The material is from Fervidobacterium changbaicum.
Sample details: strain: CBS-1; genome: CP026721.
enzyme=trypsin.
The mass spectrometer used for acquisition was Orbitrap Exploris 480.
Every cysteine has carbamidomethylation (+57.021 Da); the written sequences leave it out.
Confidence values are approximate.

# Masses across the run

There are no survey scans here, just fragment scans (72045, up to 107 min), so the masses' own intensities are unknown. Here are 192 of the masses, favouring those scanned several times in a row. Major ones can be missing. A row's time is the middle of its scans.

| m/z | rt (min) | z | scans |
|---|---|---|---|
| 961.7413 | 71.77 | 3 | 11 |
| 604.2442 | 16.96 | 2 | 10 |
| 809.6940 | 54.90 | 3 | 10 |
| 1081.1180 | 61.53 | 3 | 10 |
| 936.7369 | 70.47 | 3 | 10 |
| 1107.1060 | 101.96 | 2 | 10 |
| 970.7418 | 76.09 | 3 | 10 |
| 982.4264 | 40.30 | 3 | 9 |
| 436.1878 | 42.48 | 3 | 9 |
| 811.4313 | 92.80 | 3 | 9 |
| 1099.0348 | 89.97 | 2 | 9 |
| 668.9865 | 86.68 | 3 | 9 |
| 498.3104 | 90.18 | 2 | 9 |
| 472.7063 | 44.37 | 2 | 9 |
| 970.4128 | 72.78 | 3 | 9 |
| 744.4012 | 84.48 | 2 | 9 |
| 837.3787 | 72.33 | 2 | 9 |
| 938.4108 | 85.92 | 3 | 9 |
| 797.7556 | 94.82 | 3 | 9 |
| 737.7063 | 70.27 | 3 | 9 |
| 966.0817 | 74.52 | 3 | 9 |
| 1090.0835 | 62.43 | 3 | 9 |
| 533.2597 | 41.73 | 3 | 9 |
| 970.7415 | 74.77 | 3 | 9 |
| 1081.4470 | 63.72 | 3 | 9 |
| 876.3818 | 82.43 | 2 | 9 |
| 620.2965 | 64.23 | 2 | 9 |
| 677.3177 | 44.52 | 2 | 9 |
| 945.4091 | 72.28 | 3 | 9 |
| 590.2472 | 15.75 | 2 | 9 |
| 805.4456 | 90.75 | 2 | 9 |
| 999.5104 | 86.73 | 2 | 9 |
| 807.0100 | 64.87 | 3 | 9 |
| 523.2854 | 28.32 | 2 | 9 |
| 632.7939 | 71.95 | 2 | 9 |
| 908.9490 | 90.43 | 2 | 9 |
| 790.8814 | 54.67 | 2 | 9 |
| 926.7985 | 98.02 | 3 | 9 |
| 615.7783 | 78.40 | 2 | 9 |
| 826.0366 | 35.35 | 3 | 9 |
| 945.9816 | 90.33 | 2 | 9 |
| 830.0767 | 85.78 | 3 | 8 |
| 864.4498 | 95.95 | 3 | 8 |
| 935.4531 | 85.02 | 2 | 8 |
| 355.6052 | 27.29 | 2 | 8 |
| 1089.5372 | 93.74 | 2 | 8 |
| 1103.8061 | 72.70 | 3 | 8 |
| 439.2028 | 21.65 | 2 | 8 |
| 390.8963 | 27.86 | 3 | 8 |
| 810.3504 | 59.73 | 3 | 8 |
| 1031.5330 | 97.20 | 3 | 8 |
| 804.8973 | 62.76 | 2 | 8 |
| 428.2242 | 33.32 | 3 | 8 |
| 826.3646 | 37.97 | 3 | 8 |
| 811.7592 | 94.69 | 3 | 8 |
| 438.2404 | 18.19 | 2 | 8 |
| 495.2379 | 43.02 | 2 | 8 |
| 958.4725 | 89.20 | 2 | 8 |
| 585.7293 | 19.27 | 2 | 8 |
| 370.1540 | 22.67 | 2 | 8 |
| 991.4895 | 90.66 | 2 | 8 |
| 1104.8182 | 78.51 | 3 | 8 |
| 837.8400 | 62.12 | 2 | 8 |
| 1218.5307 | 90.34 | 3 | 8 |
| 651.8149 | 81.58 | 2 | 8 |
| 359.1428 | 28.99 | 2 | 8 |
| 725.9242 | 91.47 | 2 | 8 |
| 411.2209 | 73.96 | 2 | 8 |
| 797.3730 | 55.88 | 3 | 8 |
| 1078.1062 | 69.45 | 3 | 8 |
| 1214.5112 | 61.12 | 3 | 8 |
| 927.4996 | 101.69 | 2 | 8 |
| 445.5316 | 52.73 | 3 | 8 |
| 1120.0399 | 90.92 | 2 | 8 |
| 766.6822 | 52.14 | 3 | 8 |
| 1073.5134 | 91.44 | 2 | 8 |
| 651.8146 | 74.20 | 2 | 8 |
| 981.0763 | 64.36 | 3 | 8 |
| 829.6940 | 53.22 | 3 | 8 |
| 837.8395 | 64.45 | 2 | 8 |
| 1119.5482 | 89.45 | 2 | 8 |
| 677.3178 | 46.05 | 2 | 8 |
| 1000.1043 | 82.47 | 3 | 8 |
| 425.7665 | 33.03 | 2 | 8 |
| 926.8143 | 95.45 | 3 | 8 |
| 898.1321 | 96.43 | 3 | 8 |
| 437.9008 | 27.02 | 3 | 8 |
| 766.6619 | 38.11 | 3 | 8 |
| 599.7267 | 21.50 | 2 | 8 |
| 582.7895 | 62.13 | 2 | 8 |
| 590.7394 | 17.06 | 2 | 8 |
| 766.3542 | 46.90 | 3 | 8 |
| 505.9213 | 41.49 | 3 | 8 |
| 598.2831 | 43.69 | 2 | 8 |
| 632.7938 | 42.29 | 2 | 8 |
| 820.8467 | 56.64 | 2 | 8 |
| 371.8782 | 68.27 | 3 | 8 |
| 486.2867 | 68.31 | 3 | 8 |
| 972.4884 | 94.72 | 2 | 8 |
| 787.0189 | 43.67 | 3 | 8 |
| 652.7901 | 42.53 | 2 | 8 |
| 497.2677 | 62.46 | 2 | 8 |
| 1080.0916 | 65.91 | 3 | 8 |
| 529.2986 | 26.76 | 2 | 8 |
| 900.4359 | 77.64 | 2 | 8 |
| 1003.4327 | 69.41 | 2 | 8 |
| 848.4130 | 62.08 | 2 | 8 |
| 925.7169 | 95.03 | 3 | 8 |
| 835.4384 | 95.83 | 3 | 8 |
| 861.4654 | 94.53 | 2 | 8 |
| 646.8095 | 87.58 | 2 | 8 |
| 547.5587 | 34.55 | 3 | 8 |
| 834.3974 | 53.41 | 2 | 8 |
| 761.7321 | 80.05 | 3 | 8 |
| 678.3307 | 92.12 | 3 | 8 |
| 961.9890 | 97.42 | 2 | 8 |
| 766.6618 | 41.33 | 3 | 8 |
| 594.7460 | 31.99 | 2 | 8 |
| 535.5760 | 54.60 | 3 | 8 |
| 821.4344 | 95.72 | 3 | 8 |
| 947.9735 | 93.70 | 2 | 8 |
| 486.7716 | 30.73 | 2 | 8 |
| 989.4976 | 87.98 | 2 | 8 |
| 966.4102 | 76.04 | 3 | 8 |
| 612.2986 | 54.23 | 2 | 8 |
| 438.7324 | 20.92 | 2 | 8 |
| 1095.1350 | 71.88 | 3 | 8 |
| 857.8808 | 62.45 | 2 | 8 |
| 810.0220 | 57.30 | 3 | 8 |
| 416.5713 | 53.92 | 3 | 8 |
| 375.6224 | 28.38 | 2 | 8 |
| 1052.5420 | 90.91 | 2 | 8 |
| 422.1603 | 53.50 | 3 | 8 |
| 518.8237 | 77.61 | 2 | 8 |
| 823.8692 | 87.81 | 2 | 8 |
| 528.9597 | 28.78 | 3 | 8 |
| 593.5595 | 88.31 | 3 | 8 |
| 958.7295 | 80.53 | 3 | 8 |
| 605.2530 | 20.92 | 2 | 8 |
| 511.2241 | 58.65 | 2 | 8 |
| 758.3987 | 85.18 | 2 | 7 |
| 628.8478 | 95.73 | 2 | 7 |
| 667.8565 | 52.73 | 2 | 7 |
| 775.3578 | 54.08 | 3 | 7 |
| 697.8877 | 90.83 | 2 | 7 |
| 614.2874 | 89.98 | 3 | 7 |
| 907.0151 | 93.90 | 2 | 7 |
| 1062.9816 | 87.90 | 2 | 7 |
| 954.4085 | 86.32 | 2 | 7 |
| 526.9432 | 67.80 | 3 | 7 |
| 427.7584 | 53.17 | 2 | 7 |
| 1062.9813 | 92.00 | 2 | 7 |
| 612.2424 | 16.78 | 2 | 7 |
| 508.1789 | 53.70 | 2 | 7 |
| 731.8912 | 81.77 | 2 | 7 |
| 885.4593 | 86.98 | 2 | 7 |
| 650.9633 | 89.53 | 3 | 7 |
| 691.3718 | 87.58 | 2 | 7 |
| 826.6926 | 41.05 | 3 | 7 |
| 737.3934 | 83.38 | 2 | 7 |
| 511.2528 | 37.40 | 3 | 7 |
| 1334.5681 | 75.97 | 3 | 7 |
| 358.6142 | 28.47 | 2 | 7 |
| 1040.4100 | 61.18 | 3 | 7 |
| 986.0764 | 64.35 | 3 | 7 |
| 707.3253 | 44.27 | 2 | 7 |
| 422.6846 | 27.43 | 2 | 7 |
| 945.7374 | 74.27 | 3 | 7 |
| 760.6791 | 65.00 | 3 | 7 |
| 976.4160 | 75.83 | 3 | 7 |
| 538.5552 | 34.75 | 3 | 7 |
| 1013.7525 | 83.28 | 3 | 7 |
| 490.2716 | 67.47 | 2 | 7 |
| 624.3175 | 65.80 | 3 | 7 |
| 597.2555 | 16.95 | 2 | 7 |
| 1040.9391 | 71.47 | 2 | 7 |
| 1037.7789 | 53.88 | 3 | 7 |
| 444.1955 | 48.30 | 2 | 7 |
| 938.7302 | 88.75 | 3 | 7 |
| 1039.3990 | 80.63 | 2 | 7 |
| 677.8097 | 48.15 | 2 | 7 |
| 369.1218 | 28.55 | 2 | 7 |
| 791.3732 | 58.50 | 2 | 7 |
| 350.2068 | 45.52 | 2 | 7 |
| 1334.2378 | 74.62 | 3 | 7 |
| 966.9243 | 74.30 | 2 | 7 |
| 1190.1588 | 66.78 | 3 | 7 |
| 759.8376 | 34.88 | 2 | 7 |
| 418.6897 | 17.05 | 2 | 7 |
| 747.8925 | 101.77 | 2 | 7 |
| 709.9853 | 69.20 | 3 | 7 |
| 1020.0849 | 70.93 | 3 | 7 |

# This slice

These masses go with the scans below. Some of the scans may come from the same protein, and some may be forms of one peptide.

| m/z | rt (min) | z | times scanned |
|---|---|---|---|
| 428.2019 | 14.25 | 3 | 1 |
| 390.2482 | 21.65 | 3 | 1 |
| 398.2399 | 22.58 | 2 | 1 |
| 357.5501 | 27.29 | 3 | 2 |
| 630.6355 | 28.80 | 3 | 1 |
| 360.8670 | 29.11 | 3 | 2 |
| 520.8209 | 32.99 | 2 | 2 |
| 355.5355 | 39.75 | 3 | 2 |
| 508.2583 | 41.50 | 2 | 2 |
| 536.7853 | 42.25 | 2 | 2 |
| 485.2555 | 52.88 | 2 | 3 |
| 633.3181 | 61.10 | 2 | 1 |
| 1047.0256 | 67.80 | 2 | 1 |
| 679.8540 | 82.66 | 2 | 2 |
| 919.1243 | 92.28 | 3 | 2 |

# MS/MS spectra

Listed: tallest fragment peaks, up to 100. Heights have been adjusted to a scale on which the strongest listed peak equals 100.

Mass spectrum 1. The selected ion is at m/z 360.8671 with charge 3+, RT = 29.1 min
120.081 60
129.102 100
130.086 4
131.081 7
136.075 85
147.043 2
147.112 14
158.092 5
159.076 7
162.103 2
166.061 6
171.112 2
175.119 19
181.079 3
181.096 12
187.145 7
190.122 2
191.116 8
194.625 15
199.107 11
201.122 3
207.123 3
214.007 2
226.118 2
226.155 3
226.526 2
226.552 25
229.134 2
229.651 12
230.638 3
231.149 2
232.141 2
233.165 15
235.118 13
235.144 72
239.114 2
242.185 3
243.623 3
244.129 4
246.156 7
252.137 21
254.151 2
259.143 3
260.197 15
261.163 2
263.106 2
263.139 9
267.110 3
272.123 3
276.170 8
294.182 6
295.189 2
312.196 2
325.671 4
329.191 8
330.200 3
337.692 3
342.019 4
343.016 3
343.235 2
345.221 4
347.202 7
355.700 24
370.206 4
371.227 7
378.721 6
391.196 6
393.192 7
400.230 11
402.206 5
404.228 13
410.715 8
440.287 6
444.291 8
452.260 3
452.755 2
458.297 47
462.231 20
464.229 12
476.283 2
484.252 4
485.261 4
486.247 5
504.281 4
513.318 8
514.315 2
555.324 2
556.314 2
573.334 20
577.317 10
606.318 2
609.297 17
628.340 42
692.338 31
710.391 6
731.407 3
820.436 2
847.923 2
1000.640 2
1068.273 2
Possible sequences: {"IFKDIAM(ox)AR": 0.99}
Matched peaks: 120.081 [Imm-F] | 158.092 [y1-NH3] | 175.119 [y1] | 233.165 [a2] | 244.129 [b4-NH3 2+] | 246.156 [y2] | 261.163 [b2] | 329.191 [y3-CH4SO] | 393.192 [y3] | 400.230 [y4-CH4SO] | 402.206 [y7-NH3 2+] | 464.229 [y4] | 484.252 [y8 2+] | 504.281 [b4] | 513.318 [y5-CH4SO] | 577.317 [y5] | 628.340 [y6-CH4SO] | 692.338 [y6] | 820.436 [y7]

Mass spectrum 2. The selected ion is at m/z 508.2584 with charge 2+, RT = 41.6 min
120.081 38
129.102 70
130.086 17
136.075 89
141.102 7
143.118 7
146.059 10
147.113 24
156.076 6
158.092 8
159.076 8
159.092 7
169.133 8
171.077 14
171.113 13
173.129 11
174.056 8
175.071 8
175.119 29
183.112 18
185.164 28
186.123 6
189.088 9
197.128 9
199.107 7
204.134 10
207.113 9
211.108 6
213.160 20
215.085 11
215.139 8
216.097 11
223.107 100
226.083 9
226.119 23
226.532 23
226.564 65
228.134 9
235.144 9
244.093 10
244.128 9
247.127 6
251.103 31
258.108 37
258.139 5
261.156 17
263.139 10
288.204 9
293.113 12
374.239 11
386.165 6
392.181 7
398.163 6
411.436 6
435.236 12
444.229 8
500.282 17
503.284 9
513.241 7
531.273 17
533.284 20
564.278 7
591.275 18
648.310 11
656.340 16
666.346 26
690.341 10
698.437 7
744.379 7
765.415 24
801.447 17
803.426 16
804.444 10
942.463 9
Possible sequences: {"SYVYELNK": 0.99}
Matched peaks: 129.102 [y1-H2O] | 130.086 [y1-NH3] | 136.075 [Imm-Y] | 147.113 [y1] | 223.107 [a2] | 244.128 [y2-NH3] | 251.103 [b2] | 261.156 [y2] | 374.239 [y3] | 392.181 [internal-VYE] | 503.284 [y4] | 513.241 [b4] | 666.346 [y5] | 765.415 [y6]

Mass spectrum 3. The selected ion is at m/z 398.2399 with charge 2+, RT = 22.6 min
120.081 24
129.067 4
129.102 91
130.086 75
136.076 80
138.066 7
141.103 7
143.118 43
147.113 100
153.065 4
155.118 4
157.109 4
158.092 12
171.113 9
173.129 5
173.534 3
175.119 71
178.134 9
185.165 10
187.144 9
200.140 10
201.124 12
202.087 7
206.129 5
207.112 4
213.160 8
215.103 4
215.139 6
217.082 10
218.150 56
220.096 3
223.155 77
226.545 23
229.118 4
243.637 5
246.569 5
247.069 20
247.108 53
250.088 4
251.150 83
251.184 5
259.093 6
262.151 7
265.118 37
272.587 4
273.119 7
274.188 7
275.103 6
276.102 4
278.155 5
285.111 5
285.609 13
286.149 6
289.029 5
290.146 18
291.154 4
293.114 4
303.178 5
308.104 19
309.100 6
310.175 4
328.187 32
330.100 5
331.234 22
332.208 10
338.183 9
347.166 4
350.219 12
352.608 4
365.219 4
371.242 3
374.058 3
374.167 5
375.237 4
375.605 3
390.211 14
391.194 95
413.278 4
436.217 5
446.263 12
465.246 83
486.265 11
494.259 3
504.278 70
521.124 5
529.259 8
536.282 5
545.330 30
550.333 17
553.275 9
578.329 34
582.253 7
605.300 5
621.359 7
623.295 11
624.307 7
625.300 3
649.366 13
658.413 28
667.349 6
Possible sequences: {"HLVDIAK": 0.99}
Matched peaks: 129.102 [y1-H2O] | 130.086 [y1-NH3] | 147.113 [y1] | 200.140 [y2-H2O] | 201.124 [y2-NH3] | 218.150 [y2] | 223.155 [a2] | 251.150 [b2] | 328.187 [internal-LVD] | 331.234 [y3] | 332.208 [b3-H2O] | 350.219 [b3] | 446.263 [y4] | 465.246 [b4] | 545.330 [y5] | 550.333 [a5] | 578.329 [b5] | 649.366 [b6] | 658.413 [y6]

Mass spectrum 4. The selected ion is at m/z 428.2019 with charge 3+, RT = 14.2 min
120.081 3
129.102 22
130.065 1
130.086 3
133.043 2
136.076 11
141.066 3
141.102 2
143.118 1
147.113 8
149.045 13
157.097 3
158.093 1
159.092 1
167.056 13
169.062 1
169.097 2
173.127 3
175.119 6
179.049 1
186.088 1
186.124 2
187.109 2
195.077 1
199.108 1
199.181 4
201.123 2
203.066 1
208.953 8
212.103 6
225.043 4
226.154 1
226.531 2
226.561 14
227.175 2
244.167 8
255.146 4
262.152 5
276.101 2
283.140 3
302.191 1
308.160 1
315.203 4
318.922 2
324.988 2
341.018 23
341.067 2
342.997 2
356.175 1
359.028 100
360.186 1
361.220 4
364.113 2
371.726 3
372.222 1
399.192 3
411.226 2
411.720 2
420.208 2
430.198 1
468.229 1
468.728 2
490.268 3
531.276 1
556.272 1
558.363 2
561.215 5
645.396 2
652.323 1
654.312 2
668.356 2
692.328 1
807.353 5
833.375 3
Possible sequences: {"SPYKDSDEVSR": 0.90}
Matched peaks: 136.076 [Imm-Y] | 157.097 [a2] | 158.093 [y1-NH3] | 175.119 [y1] | 262.152 [y2] | 361.220 [y3] | 399.192 [y10 3+] | 468.229 [y8 2+] | 468.728 [y8 2+ isotope] | 490.268 [y4] | 692.328 [y6] | 807.353 [y7]

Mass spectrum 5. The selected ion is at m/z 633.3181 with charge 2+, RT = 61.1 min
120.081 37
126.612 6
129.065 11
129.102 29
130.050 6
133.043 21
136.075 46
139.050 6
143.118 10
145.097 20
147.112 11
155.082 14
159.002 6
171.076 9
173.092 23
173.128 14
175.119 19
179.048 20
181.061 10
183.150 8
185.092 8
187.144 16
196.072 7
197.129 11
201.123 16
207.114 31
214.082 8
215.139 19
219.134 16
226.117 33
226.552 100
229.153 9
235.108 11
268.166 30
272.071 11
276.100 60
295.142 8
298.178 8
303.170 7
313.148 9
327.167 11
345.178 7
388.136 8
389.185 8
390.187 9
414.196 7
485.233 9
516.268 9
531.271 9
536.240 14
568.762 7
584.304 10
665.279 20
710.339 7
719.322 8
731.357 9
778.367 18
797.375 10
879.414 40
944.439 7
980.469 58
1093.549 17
Possible sequences: {"ATLTTIEEEMK": 0.99}
Matched peaks: 129.102 [y1-H2O] | 145.097 [a2] | 147.112 [y1] | 155.082 [b2-H2O] | 173.092 [b2] | 268.166 [b3-H2O] | 388.136 [internal-EEE] | 389.185 [y3-H2O] | 536.240 [y4] | 665.279 [y5] | 778.367 [y6] | 879.414 [y7] | 980.469 [y8] | 1093.549 [y9]

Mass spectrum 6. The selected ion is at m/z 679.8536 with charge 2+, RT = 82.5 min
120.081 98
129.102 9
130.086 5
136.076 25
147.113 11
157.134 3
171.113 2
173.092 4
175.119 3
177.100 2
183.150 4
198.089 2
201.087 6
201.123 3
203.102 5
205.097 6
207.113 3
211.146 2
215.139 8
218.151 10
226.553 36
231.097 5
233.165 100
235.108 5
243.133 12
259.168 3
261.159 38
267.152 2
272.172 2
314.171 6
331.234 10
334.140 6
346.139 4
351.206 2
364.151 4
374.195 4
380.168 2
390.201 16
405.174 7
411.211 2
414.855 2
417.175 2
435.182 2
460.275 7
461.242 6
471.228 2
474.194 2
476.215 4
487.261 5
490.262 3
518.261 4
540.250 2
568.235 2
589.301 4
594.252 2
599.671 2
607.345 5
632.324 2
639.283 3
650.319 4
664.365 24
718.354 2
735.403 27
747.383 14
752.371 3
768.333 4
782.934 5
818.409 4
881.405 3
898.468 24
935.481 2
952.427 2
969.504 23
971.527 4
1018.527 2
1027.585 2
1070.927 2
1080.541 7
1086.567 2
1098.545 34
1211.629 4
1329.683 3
Possible sequences: {"FLEAYAGFELAK": 0.99}
Matched peaks: 120.081 [Imm-F] | 129.102 [y1-H2O] | 130.086 [y1-NH3] | 136.076 [Imm-Y] | 147.113 [y1] | 173.092 [internal-EA-CO] | 177.100 [internal-GF-CO] | 201.087 [internal-EA] | 201.123 [y2-NH3] | 205.097 [internal-GF] | 207.113 [internal-AY-CO] | 215.139 [internal-LE-CO] | 218.151 [y2] | 233.165 [a2] | 235.108 [internal-AY] | 243.133 [internal-LE] | 261.159 [b2] | 314.171 [internal-LEA] | 331.234 [y3] | 334.140 [internal-GFE] | 346.139 [internal-EAY-H2O] | 364.151 [internal-EAY] | 390.201 [b3] | 405.174 [internal-AGFE] | 460.275 [y4] | 461.242 [b4] | 607.345 [y5] | 664.365 [y6] | 735.403 [y7] | 898.468 [y8] | 969.504 [y9] | 1080.541 [y10-H2O] | 1098.545 [y10] | 1211.629 [y11]

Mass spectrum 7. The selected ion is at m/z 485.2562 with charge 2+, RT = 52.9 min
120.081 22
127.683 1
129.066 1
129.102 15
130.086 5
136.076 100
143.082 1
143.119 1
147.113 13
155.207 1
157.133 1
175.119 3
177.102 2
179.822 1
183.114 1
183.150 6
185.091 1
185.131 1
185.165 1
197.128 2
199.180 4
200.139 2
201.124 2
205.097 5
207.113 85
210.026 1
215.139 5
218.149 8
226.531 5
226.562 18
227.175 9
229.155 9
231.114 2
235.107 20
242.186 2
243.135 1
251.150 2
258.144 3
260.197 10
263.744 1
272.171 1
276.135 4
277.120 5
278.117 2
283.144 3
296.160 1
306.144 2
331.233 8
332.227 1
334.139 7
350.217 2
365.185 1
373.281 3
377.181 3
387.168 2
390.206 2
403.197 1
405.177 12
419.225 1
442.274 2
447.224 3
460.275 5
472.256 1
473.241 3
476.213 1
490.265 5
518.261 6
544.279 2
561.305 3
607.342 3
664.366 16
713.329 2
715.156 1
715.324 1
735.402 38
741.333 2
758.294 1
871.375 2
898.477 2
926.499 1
Relative to scan 6, this peptide measures about 389.19 Da lighter. Shared peaks include that scan's y1, y2, y3, y4, y5, y6 and y7.
Possible sequences: {"AYAGFELAK": 0.99}
Matched peaks: 120.081 [Imm-F] | 129.066 [internal-AG] | 129.102 [y1-H2O] | 130.086 [y1-NH3] | 136.076 [Imm-Y] | 147.113 [y1] | 177.102 [internal-GF-CO] | 200.139 [y2-H2O] | 201.124 [y2-NH3] | 205.097 [internal-GF] | 207.113 [a2] | 215.139 [internal-EL-CO] | 218.149 [y2] | 235.107 [b2] | 243.135 [internal-EL] | 276.135 [internal-AGF] | 277.120 [internal-FE] | 306.144 [b3] | 331.233 [y3] | 334.139 [internal-GFE] | 405.177 [internal-AGFE] | 447.224 [internal-GFEL] | 460.275 [y4] | 607.342 [y5] | 664.366 [y6] | 735.402 [y7]

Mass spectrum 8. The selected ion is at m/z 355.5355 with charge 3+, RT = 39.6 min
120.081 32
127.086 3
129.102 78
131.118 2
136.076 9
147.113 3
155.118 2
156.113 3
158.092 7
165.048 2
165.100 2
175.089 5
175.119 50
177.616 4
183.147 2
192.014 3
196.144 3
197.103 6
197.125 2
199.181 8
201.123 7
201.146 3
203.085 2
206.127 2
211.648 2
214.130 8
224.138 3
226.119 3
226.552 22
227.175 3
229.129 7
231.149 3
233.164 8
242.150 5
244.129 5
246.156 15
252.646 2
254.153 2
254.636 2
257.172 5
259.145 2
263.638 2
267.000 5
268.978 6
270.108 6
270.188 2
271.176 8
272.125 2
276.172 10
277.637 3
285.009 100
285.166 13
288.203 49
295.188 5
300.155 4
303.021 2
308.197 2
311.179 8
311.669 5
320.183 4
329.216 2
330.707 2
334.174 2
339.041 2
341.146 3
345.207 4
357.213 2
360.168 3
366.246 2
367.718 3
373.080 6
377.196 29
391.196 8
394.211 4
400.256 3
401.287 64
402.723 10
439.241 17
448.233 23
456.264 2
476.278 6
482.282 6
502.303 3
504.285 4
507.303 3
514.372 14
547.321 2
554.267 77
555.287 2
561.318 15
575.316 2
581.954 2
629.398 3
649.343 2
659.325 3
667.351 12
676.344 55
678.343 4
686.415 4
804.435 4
Compared with scan 1, this peptide measures about 15.99 Da lighter. Shared peaks include that scan's b4, y1 and y2. Shifted by that mass: that scan's y3 to 377.196, y4 to 448.233, y5 to 561.318, y6 to 676.344, y7 to 804.435.
Possible sequences: {"IFKDIAMAR": 0.99}
Matched peaks: 120.081 [Imm-F] | 158.092 [y1-NH3] | 175.119 [y1] | 226.119 [y6 3+] | 229.129 [y2-NH3] | 233.164 [a2] | 244.129 [b4-NH3 2+] | 246.156 [y2] | 252.646 [b4 2+] | 300.155 [internal-DIA] | 357.213 [internal-KDI] | 360.168 [y3-NH3] | 377.196 [y3] | 391.196 [internal-FKD] | 394.211 [y7-NH3 2+] | 402.723 [y7 2+] | 448.233 [y4] | 504.285 [b4] | 561.318 [y5] | 676.344 [y6] | 804.435 [y7]

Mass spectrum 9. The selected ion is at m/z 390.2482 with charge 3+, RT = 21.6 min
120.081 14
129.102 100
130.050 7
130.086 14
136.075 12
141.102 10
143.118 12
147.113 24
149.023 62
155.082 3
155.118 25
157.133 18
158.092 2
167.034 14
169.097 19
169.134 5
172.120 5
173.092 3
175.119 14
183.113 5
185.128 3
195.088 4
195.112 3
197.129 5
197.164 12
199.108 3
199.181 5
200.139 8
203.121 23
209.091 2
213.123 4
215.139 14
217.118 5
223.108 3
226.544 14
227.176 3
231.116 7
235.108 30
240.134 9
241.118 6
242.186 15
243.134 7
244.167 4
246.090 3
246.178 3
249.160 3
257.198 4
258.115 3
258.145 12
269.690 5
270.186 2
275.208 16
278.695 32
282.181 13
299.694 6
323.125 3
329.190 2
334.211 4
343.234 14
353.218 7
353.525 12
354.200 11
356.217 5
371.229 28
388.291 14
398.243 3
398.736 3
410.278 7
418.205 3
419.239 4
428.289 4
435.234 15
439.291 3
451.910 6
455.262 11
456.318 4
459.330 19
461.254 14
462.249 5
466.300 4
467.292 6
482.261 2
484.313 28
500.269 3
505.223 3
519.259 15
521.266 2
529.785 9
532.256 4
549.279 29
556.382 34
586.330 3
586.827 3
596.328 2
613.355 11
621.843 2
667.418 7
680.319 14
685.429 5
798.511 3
Possible sequences: {"KEILEPALKK": 0.99}
Matched peaks: 129.102 [y1-H2O] | 130.086 [y1-NH3] | 147.113 [y1] | 240.134 [b2-H2O] | 241.118 [b2-NH3] | 257.198 [y2-H2O] | 258.145 [b2] | 275.208 [y2] | 278.695 [y5 2+] | 282.181 [internal-PAL] | 334.211 [y6-H2O 2+] | 343.234 [a3] | 353.218 [b3-H2O] | 354.200 [b3-NH3] | 356.217 [internal-EIL] | 371.229 [b3] | 388.291 [y3] | 410.278 [internal-PALK] | 456.318 [a4] | 459.330 [y4] | 466.300 [b4-H2O] | 467.292 [b4-NH3] | 484.313 [b4] | 556.382 [y5] | 596.328 [b5-NH3] | 613.355 [b5] | 667.418 [y6-H2O] | 685.429 [y6] | 798.511 [y7]

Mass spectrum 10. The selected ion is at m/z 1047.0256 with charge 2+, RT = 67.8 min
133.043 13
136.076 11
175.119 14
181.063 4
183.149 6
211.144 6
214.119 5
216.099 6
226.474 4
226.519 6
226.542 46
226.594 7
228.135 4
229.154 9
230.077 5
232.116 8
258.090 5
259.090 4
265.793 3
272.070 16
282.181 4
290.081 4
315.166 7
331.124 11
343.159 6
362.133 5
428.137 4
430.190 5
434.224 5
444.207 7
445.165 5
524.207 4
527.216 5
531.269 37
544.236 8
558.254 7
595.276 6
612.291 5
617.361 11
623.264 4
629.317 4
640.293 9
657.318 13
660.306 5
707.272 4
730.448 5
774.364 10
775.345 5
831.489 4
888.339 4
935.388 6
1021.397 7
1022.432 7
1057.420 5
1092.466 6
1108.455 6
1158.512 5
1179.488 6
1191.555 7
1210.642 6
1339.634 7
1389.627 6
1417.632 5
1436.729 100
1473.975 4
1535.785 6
Possible sequences: {"LNDTNVPESYETLGSQVVK": 0.99}
Matched peaks: 136.076 [Imm-Y] | 228.135 [b2] | 229.154 [y2-NH3] | 315.166 [a3] | 331.124 [internal-NDT] | 343.159 [b3] | 430.190 [internal-DTNV] | 444.207 [b4] | 445.165 [internal-NDTN] | 558.254 [b5] | 617.361 [y6] | 640.293 [b6-NH3] | 657.318 [b6] | 730.448 [y7] | 831.489 [y8] | 1210.642 [y11] | 1436.729 [y13] | 1535.785 [y14]

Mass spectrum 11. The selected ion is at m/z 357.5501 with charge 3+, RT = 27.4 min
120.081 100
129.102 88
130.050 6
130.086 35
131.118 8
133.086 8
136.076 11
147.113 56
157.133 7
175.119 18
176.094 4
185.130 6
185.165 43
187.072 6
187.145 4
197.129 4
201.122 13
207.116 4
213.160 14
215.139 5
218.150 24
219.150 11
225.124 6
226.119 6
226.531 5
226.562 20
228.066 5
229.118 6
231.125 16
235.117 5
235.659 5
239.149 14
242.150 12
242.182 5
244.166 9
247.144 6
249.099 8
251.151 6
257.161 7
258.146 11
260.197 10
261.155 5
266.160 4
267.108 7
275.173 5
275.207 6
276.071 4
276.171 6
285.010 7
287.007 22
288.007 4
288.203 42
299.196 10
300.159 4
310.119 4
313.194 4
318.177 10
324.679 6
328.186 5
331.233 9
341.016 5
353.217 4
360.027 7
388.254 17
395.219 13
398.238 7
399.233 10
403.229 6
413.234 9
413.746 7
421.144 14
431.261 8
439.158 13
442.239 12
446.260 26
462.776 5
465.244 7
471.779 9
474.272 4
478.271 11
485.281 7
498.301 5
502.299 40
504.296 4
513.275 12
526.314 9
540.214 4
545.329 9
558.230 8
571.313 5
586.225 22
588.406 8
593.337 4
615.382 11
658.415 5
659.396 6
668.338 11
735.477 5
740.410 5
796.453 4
Relative to scan 3, the neutral mass is about 275.16 Da heavier. Recurring here: scan 3's y1, y2, y3, y4, y5 and y6. Moved by the same mass: that scan's b2 to 526.314 (b4 here), b4 to 740.410 (b6 here).
Possible sequences: {"FKHLVDIAK": 0.99}
Matched peaks: 120.081 [Imm-F] | 129.102 [y1-H2O] | 130.086 [y1-NH3] | 147.113 [y1] | 201.122 [y2-NH3] | 207.116 [b3 2+] | 218.150 [y2] | 276.171 [b2] | 313.194 [b5 2+] | 328.186 [internal-LVD] | 331.233 [y3] | 395.219 [b3-H2O] | 398.238 [y7 2+] | 413.234 [b3] | 446.260 [y4] | 465.244 [internal-HLVD] | 526.314 [b4] | 545.329 [y5] | 658.415 [y6] | 740.410 [b6]

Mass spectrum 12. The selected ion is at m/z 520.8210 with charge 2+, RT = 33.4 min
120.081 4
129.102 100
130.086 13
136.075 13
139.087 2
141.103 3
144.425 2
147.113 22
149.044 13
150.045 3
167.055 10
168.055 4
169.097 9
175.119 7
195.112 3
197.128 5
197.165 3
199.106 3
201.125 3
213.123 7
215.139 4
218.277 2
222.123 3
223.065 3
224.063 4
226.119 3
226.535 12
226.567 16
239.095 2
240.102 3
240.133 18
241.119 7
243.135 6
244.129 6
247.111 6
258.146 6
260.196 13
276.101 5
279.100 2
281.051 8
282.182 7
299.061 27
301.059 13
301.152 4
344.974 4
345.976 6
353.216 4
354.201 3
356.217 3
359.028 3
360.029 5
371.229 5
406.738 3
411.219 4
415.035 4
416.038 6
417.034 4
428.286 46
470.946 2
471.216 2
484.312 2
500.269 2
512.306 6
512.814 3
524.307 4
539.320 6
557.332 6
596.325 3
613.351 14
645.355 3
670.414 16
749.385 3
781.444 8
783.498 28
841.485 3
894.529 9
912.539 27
Compared with scan 9, the neutral mass is about 128.10 Da lighter. Recurring here: scan 9's b2, b3, b4, b5 and y1. Moved by the same mass: that scan's y3 to 260.196 (y2 here), y5 to 428.286 (y4 here), y6 to 557.332 (y5 here), y7 to 670.414 (y6 here).
Possible sequences: {"KEILEPALK": 0.99}
Matched peaks: 129.102 [y1-H2O] | 130.086 [y1-NH3] | 141.103 [internal-PA-CO] | 147.113 [y1] | 169.097 [internal-PA] | 215.139 [internal-EI-CO] | 240.133 [b2-H2O] | 241.119 [b2-NH3] | 243.135 [internal-EI] | 258.146 [b2] | 260.196 [y2] | 282.182 [internal-PAL] | 353.216 [b3-H2O] | 354.201 [b3-NH3] | 356.217 [internal-EIL] | 371.229 [b3] | 428.286 [y4] | 484.312 [b4] | 512.306 [p-NH3 2+] | 539.320 [y5-H2O] | 557.332 [y5] | 596.325 [b5-NH3] | 613.351 [b5] | 670.414 [y6] | 781.444 [b7] | 783.498 [y7] | 894.529 [b8] | 912.539 [y8]

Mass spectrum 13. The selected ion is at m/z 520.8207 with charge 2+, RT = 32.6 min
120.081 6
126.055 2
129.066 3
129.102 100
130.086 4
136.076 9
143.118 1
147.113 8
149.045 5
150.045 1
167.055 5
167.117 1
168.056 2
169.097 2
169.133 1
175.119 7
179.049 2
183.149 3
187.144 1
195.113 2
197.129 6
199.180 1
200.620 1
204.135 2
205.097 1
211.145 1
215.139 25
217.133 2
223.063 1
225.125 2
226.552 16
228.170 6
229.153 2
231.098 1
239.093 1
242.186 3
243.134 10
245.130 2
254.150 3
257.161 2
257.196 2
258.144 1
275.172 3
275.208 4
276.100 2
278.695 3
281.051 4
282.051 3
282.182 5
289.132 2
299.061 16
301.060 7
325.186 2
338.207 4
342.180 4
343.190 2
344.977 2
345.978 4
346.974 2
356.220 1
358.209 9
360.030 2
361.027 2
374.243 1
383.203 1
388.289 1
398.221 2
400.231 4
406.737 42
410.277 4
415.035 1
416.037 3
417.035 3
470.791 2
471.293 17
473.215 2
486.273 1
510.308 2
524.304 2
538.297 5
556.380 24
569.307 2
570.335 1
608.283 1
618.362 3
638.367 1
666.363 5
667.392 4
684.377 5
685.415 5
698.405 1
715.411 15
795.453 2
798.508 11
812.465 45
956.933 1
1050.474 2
Possible sequences: {"VKPPFPVQK via the M+1 peak": 0.90}
Matched peaks: 120.081 [Imm-F] | 129.102 [y1-H2O] | 130.086 [y1-NH3] | 147.113 [y1] | 211.145 [b2-NH3] | 228.170 [b2] | 257.161 [y2-H2O] | 258.144 [y2-NH3] | 275.172 [y2] | 325.186 [b6-NH3 2+] | 342.180 [internal-PPF] | 358.209 [y6 2+] | 374.243 [y3] | 398.221 [y7-NH3 2+] | 406.737 [y7 2+] | 471.293 [y4] | 569.307 [internal-PFPVQ] | 618.362 [y5] | 666.363 [internal-PPFPVQ] | 715.411 [y6] | 812.465 [y7]

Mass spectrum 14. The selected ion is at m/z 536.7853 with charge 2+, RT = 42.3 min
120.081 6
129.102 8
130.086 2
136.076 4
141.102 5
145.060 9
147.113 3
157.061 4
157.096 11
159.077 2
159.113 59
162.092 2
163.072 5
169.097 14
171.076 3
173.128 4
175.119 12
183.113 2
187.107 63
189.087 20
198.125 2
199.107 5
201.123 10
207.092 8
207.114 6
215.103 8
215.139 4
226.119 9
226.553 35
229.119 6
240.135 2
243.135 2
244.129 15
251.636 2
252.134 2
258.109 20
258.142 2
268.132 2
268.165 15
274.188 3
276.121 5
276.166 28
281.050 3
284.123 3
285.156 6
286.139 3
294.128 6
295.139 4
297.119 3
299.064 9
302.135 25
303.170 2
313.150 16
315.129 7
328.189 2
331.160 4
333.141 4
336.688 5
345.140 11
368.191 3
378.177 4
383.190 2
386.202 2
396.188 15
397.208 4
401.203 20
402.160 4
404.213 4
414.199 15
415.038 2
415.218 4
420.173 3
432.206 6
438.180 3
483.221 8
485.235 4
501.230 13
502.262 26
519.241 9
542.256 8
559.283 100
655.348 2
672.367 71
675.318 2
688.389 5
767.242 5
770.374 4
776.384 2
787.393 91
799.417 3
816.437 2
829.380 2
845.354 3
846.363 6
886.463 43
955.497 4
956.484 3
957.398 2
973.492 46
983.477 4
Possible sequences: {"VSVDIGPETR": 0.99}
Matched peaks: 159.113 [a2] | 169.097 [b2-H2O] | 175.119 [y1] | 187.107 [b2] | 201.123 [internal-DI-CO] | 215.103 [internal-VD] | 229.119 [internal-DI] | 268.165 [b3-H2O] | 276.166 [y2] | 284.123 [internal-GPE] | 286.139 [internal-DIG] | 302.135 [internal-SVD] | 328.189 [internal-VDI] | 336.688 [y6 2+] | 383.190 [b4-H2O] | 397.208 [internal-IGPE] | 401.203 [b4] | 415.218 [internal-SVDI] | 485.235 [y4-NH3] | 502.262 [y4] | 542.256 [y5-NH3] | 559.283 [y5] | 672.367 [y6] | 770.374 [y7-NH3] | 787.393 [y7] | 886.463 [y8] | 973.492 [y9]

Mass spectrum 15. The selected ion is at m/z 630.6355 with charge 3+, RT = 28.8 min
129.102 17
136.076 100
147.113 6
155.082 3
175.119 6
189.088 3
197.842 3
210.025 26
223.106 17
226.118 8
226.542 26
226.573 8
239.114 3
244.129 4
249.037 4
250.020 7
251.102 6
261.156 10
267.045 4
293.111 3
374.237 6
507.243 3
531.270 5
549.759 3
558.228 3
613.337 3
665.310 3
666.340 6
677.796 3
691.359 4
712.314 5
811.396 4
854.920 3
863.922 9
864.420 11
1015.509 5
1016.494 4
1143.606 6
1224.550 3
Relative to scan 2, the neutral mass is about 874.38 Da heavier. Shared peaks include that scan's y1, y2, y3 and y5.
Possible sequences: {"YSEETHKSYVYELNK": 0.99}
Matched peaks: 129.102 [y1-H2O] | 136.076 [Imm-Y] | 147.113 [y1] | 223.106 [a2] | 239.114 [internal-TH] | 244.129 [y2-NH3] | 251.102 [b2] | 261.156 [y2] | 293.111 [internal-YE] | 374.237 [y3] | 666.340 [y5] | 691.359 [y11 2+] | 811.396 [y13-H2O 2+] | 854.920 [y14-H2O 2+] | 863.922 [y14 2+] | 864.420 [y14 2+ isotope] | 1015.509 [y8] | 1143.606 [y9] | 1224.550 [b10]

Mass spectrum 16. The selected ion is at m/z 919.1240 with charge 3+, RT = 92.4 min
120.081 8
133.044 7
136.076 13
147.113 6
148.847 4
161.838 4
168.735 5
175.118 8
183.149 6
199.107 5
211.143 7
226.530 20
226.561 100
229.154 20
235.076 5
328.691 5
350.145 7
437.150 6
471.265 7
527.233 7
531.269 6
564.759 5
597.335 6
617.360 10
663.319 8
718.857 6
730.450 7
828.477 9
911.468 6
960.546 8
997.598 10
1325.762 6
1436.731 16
Relative to scan 10, the neutral mass is about 662.31 Da heavier. Shared peaks include that scan's y6, y7 and y13.
Possible sequences: {"SM(ox)MAILLNDTNVPESYETLGSQVVK": 0.75, "SMM(ox)AILLNDTNVPESYETLGSQVVK": 0.15}
Matched peaks, assuming the first: 136.076 [Imm-Y] | 147.113 [y1] | 229.154 [y2-NH3] | 235.076 [b2] | 437.150 [b4] | 617.360 [y6] | 663.319 [b6] | 718.857 [y13 2+] | 730.450 [y7] | 960.546 [y9] | 1436.731 [y13]

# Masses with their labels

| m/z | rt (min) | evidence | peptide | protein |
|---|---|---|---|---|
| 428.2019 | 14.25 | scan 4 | SPYKDSDEVSR | ABC transporter permease (A0ABX5QRX3) |
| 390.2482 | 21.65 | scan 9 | KEILEPALKK | ABC transporter permease (A0ABX5QRX3) |
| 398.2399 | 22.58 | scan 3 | HLVDIAK | ABC transporter permease (A0ABX5QRX3) |
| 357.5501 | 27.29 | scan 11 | FKHLVDIAK | ABC transporter permease (A0ABX5QRX3) |
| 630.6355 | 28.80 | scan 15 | YSEETHKSYVYELNK | ABC transporter permease (A0ABX5QRX3) |
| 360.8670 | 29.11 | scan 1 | IFKDIAM(ox)AR | ABC transporter permease (A0ABX5QRX3) |
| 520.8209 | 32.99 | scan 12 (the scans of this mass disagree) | KEILEPALK | ABC transporter permease (A0ABX5QRX3) |
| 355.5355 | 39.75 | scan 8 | IFKDIAMAR | ABC transporter permease (A0ABX5QRX3) |
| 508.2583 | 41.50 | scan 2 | SYVYELNK | ABC transporter permease (A0ABX5QRX3) |
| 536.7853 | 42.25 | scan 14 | VSVDIGPETR | ABC transporter permease (A0ABX5QRX3) |
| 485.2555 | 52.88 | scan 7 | AYAGFELAK | ABC transporter permease (A0ABX5QRX3) |
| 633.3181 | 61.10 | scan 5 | ATLTTIEEEMK | ABC transporter permease (A0ABX5QRX3) |
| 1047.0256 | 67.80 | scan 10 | LNDTNVPESYETLGSQVVK | ABC transporter permease (A0ABX5QRX3) |
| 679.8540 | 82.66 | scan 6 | FLEAYAGFELAK | ABC transporter permease (A0ABX5QRX3) |
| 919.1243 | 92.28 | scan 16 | SM(ox)MAILLNDTNVPESYETLGSQVVK (site uncertain) | ABC transporter permease (A0ABX5QRX3) |

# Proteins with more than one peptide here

- Scans 1, 2, 3, 4, 5, 6, 7, 8, 9, 10, 11, 12, 14, 15 and 16: 14 peptides of ABC transporter permease (CBS1_04830, A0ABX5QRX3). These scans cover residues 211-221, 329-337, 346-355, 358-368, 382-403 and 413-461 of its 828 residues.